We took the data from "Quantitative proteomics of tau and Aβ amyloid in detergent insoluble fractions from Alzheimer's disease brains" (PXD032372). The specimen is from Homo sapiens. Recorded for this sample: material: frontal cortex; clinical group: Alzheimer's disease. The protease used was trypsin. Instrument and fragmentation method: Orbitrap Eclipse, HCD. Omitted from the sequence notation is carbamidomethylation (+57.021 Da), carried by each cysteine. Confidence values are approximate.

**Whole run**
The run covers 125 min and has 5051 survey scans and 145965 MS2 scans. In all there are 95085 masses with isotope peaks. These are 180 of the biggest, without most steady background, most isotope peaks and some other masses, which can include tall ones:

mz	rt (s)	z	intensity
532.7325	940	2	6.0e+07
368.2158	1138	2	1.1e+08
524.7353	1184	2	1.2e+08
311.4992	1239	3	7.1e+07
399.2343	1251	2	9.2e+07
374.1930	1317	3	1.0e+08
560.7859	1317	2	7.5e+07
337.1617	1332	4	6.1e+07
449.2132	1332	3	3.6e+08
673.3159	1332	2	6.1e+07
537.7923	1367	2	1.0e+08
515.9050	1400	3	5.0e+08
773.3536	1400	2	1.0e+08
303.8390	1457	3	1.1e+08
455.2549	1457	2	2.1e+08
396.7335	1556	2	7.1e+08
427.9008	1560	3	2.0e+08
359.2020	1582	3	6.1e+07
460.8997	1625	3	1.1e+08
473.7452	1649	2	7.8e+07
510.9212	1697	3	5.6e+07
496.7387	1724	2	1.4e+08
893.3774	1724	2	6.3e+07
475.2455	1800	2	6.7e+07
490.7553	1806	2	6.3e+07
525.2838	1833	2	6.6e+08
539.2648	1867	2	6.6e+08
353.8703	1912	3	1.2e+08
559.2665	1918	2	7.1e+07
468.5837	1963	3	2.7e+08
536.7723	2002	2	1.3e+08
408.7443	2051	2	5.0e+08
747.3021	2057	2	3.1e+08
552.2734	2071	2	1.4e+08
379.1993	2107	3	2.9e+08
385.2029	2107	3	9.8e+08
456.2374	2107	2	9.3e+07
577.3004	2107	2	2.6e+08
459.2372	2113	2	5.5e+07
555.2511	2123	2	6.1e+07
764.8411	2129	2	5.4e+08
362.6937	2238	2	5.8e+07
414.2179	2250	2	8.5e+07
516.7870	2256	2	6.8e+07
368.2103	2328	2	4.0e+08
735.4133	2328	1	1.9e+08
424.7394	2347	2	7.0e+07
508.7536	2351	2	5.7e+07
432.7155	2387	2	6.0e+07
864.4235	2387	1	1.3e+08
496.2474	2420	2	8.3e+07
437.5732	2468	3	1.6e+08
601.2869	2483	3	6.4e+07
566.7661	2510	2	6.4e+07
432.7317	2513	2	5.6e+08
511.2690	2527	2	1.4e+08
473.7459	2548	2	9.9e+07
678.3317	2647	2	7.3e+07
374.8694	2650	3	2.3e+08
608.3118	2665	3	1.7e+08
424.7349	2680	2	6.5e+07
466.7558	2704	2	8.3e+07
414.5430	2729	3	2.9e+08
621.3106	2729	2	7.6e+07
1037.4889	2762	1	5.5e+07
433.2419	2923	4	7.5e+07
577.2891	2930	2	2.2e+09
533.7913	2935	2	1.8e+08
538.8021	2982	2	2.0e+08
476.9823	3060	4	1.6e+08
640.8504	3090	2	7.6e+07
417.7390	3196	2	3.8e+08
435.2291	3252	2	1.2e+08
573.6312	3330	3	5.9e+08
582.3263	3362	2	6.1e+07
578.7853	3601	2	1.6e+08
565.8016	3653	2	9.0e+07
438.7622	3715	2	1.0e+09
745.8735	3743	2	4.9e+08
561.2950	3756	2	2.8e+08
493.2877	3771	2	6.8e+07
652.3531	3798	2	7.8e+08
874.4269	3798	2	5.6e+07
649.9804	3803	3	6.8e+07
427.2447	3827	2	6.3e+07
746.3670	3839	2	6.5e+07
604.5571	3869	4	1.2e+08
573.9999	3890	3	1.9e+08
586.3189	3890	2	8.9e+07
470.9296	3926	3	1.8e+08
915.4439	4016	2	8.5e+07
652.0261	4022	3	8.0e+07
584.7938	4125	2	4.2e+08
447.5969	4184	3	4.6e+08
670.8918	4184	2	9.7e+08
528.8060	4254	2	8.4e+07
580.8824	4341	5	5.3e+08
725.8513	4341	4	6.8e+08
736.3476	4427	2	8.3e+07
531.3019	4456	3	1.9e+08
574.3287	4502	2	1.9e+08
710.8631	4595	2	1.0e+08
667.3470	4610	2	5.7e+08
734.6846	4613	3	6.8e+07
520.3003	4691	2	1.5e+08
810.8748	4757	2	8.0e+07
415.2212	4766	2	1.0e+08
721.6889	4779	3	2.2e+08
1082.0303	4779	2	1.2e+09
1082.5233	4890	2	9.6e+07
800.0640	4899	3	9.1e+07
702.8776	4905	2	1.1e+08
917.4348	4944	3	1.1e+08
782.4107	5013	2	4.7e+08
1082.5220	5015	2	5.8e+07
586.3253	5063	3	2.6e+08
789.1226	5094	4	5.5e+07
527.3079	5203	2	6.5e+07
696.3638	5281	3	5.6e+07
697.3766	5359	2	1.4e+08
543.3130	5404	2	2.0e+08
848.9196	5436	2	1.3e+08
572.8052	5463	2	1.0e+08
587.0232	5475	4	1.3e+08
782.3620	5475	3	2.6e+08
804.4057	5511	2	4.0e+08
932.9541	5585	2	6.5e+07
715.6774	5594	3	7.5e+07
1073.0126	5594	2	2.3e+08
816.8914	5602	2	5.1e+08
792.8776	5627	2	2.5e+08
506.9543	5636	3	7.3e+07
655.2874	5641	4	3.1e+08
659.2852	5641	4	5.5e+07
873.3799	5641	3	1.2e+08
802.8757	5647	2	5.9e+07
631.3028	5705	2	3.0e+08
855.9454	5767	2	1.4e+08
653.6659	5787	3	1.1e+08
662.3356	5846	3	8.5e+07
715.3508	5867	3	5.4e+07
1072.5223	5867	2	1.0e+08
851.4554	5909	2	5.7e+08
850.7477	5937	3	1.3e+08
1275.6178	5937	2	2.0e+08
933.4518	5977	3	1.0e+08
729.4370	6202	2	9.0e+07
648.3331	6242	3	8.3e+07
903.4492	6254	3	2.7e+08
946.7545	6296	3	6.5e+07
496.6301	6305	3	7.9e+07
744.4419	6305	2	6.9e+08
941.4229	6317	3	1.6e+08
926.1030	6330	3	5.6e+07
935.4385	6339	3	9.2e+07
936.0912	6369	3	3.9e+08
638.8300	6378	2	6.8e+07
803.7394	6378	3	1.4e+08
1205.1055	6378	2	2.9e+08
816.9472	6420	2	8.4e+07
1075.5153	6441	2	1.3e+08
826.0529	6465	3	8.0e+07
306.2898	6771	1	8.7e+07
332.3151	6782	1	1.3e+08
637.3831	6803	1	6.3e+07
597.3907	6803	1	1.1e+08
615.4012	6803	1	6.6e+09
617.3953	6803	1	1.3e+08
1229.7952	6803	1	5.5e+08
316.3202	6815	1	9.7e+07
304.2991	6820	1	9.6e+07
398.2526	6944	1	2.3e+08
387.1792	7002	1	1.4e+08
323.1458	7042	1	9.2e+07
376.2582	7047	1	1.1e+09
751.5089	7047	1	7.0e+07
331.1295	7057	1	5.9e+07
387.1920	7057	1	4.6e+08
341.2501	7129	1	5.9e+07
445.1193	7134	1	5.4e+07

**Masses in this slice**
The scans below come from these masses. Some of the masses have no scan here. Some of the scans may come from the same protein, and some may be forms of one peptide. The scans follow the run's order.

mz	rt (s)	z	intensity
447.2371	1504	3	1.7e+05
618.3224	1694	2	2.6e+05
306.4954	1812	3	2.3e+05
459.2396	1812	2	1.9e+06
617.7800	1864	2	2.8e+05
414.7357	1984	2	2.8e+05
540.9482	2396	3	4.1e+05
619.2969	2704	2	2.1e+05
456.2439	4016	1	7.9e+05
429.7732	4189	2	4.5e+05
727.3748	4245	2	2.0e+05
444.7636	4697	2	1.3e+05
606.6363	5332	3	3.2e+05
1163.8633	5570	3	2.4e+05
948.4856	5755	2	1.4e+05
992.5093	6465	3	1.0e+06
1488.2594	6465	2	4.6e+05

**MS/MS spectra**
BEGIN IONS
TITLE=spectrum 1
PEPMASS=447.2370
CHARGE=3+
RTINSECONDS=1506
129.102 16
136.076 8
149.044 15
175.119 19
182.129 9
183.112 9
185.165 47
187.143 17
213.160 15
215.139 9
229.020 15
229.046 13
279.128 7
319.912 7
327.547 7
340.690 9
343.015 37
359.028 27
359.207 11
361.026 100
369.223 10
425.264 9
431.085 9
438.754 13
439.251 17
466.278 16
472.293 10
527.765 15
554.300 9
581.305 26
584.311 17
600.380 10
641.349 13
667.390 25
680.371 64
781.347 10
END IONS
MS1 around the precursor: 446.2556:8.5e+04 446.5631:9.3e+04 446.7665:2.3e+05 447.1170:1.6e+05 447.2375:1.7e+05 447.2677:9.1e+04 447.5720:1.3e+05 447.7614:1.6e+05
Peptide call: ATLDSDHKLPSR
P(correct): 0.90
Close rivals: -
From: Arf-GAP with Rho-GAP domain, ANK repeat and PH domain-containing protein 2 (ARAP2, Q8WZ64)
Fragment assignments:
175.119 → y1
359.207 → y3
369.223 → y6^2
472.293 → y4
527.765 → y9^2
584.311 → y10^2
600.380 → y5

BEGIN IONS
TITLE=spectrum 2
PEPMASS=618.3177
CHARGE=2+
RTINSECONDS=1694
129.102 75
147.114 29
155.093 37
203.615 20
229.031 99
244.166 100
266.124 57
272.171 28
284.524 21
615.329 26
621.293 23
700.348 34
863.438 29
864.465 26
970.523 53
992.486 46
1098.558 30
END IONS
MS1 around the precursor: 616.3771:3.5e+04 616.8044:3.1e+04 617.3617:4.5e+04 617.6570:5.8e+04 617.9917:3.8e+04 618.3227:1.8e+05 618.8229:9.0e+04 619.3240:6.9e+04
Peptide call: HQGGQLLEEPK
P(correct): 0.90
Close rivals: -
From: Netrin receptor UNC5D (UNC5D, Q6UXZ4)
Fragment assignments:
129.102 → y1-18
147.114 → y1
244.166 → y2
266.124 → b2
615.329 → y5
863.438 → b8
970.523 → y9
992.486 → b9
1098.558 → y10

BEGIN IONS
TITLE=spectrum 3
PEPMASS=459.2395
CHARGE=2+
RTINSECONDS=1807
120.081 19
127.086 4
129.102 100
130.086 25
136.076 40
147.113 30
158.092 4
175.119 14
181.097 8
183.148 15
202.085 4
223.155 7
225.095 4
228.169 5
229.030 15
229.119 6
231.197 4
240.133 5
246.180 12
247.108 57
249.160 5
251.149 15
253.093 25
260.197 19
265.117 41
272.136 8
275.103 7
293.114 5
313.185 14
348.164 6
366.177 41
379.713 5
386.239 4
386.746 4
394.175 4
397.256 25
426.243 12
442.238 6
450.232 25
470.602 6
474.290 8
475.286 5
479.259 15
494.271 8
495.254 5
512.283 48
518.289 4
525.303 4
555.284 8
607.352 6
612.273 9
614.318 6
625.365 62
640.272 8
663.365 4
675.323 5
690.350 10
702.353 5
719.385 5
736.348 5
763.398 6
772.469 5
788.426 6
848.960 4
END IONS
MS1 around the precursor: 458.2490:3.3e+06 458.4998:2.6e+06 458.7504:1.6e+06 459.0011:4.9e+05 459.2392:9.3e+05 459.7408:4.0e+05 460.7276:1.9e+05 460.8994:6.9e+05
Peptide call: EYIDHLK
P(correct): 0.99
Close rivals: -
From: SURP and G-patch domain-containing protein 2 (SUGP2, Q8IX01)
Fragment assignments:
129.102 → y1-18
130.086 → y1-17
136.076 → imm. Y
147.113 → y1
223.155 → internal HL-28
229.119 → internal ID
251.149 → internal HL
253.093 → internal DH
260.197 → y2
265.117 → a2
275.103 → b2-18
293.114 → b2
313.185 → y5^2
366.177 → internal IDH
397.256 → y3
450.232 → p-18^2
479.259 → internal IDHL
494.271 → y4-18
495.254 → y4-17
512.283 → y4
607.352 → y5-18
625.365 → y5
640.272 → b5-18
788.426 → y6

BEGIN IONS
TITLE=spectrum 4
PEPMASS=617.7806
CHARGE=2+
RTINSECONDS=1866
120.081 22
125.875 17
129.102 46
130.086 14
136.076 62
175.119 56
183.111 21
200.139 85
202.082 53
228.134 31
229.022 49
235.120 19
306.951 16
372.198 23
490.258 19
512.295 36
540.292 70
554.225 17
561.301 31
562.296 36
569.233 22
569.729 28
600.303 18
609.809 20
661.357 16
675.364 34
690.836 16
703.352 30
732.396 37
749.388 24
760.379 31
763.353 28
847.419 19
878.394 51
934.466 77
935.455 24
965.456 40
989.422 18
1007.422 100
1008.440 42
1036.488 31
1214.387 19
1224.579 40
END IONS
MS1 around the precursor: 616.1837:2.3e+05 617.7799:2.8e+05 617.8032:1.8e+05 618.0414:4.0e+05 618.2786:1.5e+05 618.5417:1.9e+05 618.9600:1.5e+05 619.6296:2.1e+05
Peptide call: NLEDSDASVER
P(correct): 0.99
Close rivals: -
From: Arf-GAP with Rho-GAP domain, ANK repeat and PH domain-containing protein 2 (ARAP2, Q8WZ64)
Fragment assignments:
175.119 → y1
200.139 → a2
228.134 → b2
490.258 → y4
561.301 → y5
763.353 → y7
878.394 → y8
989.422 → y9-18
1007.422 → y9

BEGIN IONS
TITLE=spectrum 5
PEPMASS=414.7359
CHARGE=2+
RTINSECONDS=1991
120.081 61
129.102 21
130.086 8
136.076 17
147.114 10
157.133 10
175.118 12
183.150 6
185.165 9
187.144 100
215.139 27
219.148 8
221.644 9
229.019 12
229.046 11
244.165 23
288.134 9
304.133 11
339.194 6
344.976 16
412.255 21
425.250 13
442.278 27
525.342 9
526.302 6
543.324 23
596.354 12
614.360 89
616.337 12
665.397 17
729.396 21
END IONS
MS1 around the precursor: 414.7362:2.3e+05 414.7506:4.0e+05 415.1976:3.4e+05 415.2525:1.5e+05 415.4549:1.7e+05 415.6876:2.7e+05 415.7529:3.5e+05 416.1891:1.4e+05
Peptide call: VGM[Oxidation]IPAPK
P(correct): 0.99
Close rivals: -
From: SURP and G-patch domain-containing protein 2 (SUGP2, Q8IX01)
Fragment assignments:
129.102 → a2
130.086 → y1-17
147.114 → y1
244.165 → y2
304.133 → b3
412.255 → y4
525.342 → y5
665.397 → y7-64
729.396 → y7

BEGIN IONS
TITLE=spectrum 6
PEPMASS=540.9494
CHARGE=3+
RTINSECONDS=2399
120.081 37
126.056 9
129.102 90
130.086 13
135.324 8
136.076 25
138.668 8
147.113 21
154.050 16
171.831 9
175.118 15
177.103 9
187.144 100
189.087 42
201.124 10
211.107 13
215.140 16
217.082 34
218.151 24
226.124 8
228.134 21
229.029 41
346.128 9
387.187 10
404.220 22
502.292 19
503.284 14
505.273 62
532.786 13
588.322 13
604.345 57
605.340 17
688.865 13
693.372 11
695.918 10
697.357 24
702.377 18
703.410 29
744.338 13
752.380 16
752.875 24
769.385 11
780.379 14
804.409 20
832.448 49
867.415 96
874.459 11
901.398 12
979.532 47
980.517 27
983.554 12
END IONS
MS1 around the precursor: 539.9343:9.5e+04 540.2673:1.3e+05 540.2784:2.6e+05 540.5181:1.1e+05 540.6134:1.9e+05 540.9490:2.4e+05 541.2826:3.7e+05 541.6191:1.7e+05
Peptide call: VQGDNKFEVVTTQR
P(correct): 0.99
Close rivals: -
From: Arf-GAP with Rho-GAP domain, ANK repeat and PH domain-containing protein 2 (ARAP2, Q8WZ64)
Fragment assignments:
120.081 → imm. F
175.118 → y1
211.107 → b2-17
228.134 → b2
404.220 → y3
505.273 → y4
604.345 → y5
697.357 → y12^2
703.410 → y6
752.380 → y13-18^2
752.875 → y13-17^2
832.448 → y7
901.398 → b8-17
979.532 → y8

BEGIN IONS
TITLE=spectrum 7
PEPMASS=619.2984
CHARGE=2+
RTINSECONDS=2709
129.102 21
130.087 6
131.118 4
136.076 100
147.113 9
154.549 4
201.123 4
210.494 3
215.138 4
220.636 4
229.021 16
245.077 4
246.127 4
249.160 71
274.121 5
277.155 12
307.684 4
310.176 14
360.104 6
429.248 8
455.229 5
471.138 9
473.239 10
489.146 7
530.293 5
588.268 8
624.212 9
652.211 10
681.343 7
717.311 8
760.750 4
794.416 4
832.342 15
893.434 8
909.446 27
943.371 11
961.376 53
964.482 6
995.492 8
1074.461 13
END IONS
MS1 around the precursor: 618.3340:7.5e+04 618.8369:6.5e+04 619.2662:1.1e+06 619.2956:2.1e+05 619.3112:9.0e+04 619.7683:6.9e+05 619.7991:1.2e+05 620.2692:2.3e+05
Peptide call: ICATFDTPNAK
P(correct): 0.90
Close rivals: -
From: Netrin receptor UNC5D (UNC5D, Q6UXZ4)
Fragment assignments:
129.102 → y1-18
130.087 → y1-17
147.113 → y1
201.123 → y2-17
246.127 → a2
274.121 → b2
429.248 → y4
530.293 → y5
893.434 → y8
964.482 → y9
1074.461 → b10-17

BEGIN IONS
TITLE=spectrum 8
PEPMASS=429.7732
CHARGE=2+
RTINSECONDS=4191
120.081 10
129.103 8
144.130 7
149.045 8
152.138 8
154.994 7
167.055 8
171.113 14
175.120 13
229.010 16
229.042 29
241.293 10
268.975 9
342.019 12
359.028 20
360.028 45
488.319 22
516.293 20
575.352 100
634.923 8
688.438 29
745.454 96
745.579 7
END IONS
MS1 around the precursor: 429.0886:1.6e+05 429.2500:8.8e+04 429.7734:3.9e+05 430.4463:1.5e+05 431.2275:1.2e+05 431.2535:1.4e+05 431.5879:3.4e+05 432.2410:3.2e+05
Peptide call: LGISSLIR
P(correct): 0.95
Close rivals: -
From: Glycogen debranching enzyme (AGL, P35573)
Fragment assignments:
171.113 → b2
175.120 → y1
488.319 → y4
575.352 → y5
688.438 → y6
745.454 → y7

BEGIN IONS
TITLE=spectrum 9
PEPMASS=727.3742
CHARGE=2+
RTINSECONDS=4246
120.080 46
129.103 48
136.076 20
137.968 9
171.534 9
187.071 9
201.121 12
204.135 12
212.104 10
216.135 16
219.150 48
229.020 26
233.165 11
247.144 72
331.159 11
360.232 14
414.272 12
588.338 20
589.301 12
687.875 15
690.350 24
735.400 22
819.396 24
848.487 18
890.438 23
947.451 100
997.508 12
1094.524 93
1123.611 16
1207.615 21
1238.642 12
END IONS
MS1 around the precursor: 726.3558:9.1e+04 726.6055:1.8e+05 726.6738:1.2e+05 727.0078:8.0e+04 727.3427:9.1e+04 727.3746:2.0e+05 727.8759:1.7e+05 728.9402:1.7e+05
Peptide call: VFLFGAETSQAQR
P(correct): 0.99
Close rivals: -
From: Arf-GAP with Rho-GAP domain, ANK repeat and PH domain-containing protein 2 (ARAP2, Q8WZ64)
Fragment assignments:
120.080 → imm. F
219.150 → a2
247.144 → b2
360.232 → b3
589.301 → y5
690.350 → y6
819.396 → y7
890.438 → y8
947.451 → y9
1094.524 → y10
1207.615 → y11

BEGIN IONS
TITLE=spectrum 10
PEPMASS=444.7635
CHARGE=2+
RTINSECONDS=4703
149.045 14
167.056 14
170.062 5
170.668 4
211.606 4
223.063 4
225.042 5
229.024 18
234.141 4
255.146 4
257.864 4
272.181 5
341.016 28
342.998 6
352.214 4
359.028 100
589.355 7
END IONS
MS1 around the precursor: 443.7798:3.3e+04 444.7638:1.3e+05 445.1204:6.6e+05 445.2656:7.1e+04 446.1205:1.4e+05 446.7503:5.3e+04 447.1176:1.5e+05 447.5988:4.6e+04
Peptide call: WLLELSK
P(correct): 0.60
Close rivals: -
From: Glycogen debranching enzyme (AGL, P35573), if the peptide is right
Fragment assignments:
234.141 → y2
272.181 → a2
589.355 → y5

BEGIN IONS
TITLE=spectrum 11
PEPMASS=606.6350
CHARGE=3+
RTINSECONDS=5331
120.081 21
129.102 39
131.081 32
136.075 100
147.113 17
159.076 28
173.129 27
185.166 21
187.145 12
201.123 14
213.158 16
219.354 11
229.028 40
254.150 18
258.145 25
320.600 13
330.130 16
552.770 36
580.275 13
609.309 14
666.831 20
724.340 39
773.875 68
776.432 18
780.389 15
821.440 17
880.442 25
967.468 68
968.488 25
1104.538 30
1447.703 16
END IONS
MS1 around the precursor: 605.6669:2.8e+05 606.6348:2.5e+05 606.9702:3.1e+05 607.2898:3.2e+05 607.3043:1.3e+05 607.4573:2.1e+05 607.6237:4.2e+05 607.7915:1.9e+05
Peptide call: ASIVDDIHSTFDELQK
P(correct): 0.99
Close rivals: -
From: Tripartite motif-containing protein 2 (TRIM2, Q9C040)
Fragment assignments:
120.081 → imm. F
129.102 → y1-18
131.081 → a2
147.113 → y1
159.076 → b2
173.129 → internal SI-28
185.166 → internal IV-28
201.123 → internal SI
213.158 → internal IV
254.150 → b3-18
258.145 → y2-17
330.130 → internal VDD
552.770 → y9^2
609.309 → y10^2
666.831 → y11^2
724.340 → y12^2
773.875 → y13^2
880.442 → y7
967.468 → y8
1104.538 → y9

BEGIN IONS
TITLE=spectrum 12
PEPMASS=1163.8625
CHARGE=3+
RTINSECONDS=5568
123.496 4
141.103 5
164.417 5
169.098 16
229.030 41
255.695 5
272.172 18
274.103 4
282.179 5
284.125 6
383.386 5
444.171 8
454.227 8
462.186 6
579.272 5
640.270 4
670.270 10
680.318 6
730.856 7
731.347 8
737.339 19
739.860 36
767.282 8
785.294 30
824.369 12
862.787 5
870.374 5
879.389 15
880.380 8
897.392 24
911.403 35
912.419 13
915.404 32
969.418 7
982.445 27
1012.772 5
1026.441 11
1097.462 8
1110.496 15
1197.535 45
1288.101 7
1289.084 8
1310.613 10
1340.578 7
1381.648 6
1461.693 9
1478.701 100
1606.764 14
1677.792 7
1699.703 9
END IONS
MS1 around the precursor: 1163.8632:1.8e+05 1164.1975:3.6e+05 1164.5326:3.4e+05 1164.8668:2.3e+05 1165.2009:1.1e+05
Peptide call: SEGSTPADGLPGEAAEDDLAGAPALSQASSGTCFPR
P(correct): 0.99
Close rivals: -
From: SURP and G-patch domain-containing protein 2 (SUGP2, Q8IX01)
Fragment assignments:
141.103 → internal PA-28
169.098 → internal PA
272.172 → y2
274.103 → b3
282.179 → internal PAL
284.125 → internal PAD
444.171 → b5-18
454.227 → internal PADGL
462.186 → b5
579.272 → y4
680.318 → y5
730.856 → y14-18^2
731.347 → y14-17^2
737.339 → y6
739.860 → y14^2
824.369 → y7
897.392 → b10-18
911.403 → y8
915.404 → b10
982.445 → y9
1110.496 → y10
1197.535 → y11
1288.101 → y26^2
1310.613 → y12
1340.578 → b15
1381.648 → y13
1461.693 → y14-17
1478.701 → y14
1606.764 → y16
1677.792 → y17
1699.703 → b18

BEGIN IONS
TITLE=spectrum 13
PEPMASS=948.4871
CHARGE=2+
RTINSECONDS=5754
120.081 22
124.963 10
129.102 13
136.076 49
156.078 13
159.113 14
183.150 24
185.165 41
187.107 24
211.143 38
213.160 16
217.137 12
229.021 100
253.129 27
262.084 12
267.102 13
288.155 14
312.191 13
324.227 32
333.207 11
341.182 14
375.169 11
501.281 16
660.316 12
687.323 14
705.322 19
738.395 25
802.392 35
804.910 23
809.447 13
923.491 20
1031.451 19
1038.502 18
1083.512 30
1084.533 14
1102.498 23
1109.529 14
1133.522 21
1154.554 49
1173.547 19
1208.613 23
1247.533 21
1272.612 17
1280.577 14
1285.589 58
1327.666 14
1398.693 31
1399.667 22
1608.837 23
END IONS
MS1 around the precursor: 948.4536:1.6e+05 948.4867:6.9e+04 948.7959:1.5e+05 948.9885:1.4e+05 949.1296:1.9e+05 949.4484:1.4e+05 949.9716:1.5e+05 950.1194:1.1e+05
Peptide call: SVTPLLMACNAYELSVK
P(correct): 0.99
Close rivals: -
From: SURP and G-patch domain-containing protein 2 (SUGP2, Q8IX01)
Fragment assignments:
129.102 → y1-18
136.076 → imm. Y
159.113 → a2
187.107 → b2
288.155 → b3
312.191 → internal TPL
324.227 → internal PLL
333.207 → y3
738.395 → y6
804.910 → y14^2
809.447 → y7
923.491 → y8
1083.512 → y9
1154.554 → y10
1285.589 → y11
1398.693 → y12
1608.837 → y14
Looks chimeric with: NM[Oxidation]ITGTAPLDGCILVVAANDGPM[Oxidation]PQTR [z=3] - b2 262.084, b3 375.169, y4 501.281, b7 705.322, y7 802.392, y9 1031.451, y10 1102.498, b12 1247.533

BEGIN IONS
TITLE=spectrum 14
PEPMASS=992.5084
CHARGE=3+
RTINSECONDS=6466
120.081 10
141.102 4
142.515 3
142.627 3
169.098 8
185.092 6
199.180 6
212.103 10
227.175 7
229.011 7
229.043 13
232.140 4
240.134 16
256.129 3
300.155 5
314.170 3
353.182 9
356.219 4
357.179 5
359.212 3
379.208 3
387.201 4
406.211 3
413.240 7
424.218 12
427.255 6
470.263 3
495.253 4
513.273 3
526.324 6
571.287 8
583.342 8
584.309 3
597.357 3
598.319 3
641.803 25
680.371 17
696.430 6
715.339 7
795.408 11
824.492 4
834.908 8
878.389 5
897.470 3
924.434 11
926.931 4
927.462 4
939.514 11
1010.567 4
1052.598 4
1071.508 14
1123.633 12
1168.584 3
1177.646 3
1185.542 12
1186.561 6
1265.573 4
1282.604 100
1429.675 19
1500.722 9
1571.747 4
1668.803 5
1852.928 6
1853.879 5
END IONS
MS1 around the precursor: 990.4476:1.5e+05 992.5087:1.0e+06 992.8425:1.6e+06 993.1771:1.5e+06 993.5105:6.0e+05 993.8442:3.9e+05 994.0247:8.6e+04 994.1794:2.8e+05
Peptide call: ILEAVGLQDIAPSPAAFPNFEDSTLFGR
P(correct): 0.99
Close rivals: -
From: SURP and G-patch domain-containing protein 2 (SUGP2, Q8IX01)
Fragment assignments:
120.081 → imm. F
141.102 → internal AP-28
169.098 → internal AP
185.092 → internal PS
199.180 → a2
212.103 → internal PN
227.175 → b2
232.140 → y2
240.134 → internal PAA
256.129 → internal APS
300.155 → internal EAV
314.170 → internal LEA
353.182 → internal APSP
356.219 → b3
357.179 → internal LQD
379.208 → y3
387.201 → internal PAAF
413.240 → internal LEAV
424.218 → internal PSPAA
427.255 → b4
470.263 → internal LQDI
526.324 → b5
571.287 → internal PSPAAF
583.342 → b6
641.803 → y11^2
680.371 → y6
696.430 → b7
715.339 → y12^2
795.408 → y7
824.492 → b8
834.908 → y15^2
924.434 → y8
939.514 → b9
1052.598 → b10
1071.508 → y9
1123.633 → b11
1185.542 → y10
1265.573 → y11-17
1282.604 → y11
1429.675 → y12
1500.722 → y13
1571.747 → y14
1668.803 → y15

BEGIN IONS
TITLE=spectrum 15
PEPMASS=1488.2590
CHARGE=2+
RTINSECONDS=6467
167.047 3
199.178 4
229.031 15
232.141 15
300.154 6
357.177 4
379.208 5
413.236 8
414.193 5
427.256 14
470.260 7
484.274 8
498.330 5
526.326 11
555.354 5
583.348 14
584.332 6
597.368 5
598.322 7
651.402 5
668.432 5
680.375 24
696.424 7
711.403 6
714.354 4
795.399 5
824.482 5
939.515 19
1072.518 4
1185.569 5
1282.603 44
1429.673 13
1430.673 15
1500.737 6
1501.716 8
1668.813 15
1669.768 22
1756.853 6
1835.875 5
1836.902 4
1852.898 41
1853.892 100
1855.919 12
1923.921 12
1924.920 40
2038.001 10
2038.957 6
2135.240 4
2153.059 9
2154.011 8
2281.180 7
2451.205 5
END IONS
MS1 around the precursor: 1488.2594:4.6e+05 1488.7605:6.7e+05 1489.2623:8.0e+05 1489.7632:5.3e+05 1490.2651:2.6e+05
Same neutral mass as scan 14, at another charge and at about the same time. Shared peaks include that scan's y3, y6, y7, y10, y11, y12, y13 and y15.
Peptide call: ILEAVGLQDIAPSPAAFPNFEDSTLFGR
P(correct): 0.99
Close rivals: -
From: SURP and G-patch domain-containing protein 2 (SUGP2, Q8IX01)
Fragment assignments:
199.178 → a2
232.141 → y2
300.154 → internal EAV
357.177 → internal LQD
379.208 → y3
427.256 → b4
470.260 → internal LQDI
498.330 → a5
526.326 → b5
555.354 → a6
583.348 → b6
668.432 → a7
680.375 → y6
696.424 → b7
795.399 → y7
824.482 → b8
939.515 → b9
1185.569 → y10
1282.603 → y11
1429.673 → y12
1430.673 → y12 M+1
1500.737 → y13
1668.813 → y15
1835.875 → y17-17
1852.898 → y17
1923.921 → y18

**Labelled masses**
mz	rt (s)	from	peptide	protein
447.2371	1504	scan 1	ATLDSDHKLPSR	ARAP2
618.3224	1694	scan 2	HQGGQLLEEPK	UNC5D
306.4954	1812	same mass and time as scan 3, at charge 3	EYIDHLK	SUGP2
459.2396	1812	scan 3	EYIDHLK	SUGP2
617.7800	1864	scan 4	NLEDSDASVER	ARAP2
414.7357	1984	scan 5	VGM[Oxidation]IPAPK	SUGP2
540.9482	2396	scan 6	VQGDNKFEVVTTQR	ARAP2
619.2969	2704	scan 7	ICATFDTPNAK	UNC5D
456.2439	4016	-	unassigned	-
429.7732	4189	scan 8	LGISSLIR	AGL
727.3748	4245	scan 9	VFLFGAETSQAQR	ARAP2
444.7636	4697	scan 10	WLLELSK (uncertain)	AGL, if the peptide is right
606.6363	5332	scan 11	ASIVDDIHSTFDELQK	TRIM2
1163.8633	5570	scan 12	SEGSTPADGLPGEAAEDDLAGAPALSQASSGTCFPR	SUGP2
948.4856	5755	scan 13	SVTPLLMACNAYELSVK	SUGP2
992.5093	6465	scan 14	ILEAVGLQDIAPSPAAFPNFEDSTLFGR	SUGP2
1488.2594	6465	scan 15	ILEAVGLQDIAPSPAAFPNFEDSTLFGR	SUGP2

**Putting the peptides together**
- Scans 1, 4, 6 and 9: 4 peptides of Arf-GAP with Rho-GAP domain, ANK repeat and PH domain-containing protein 2 (ARAP2, Q8WZ64). These scans cover residues 126-136, 537-550, 980-992 and 1667-1678 of its 1704 residues.
- Scans 2 and 7: 2 peptides of Netrin receptor UNC5D (UNC5D, Q6UXZ4). These scans cover residues 729-739 and 861-871 of its 953 residues.
- Scans 3, 5, 12, 13, 14 and 15: 5 peptides of SURP and G-patch domain-containing protein 2 (SUGP2, Q8IX01). These scans cover residues 439-455, 498-532, 915-950 and 960-967 of its 1082 residues.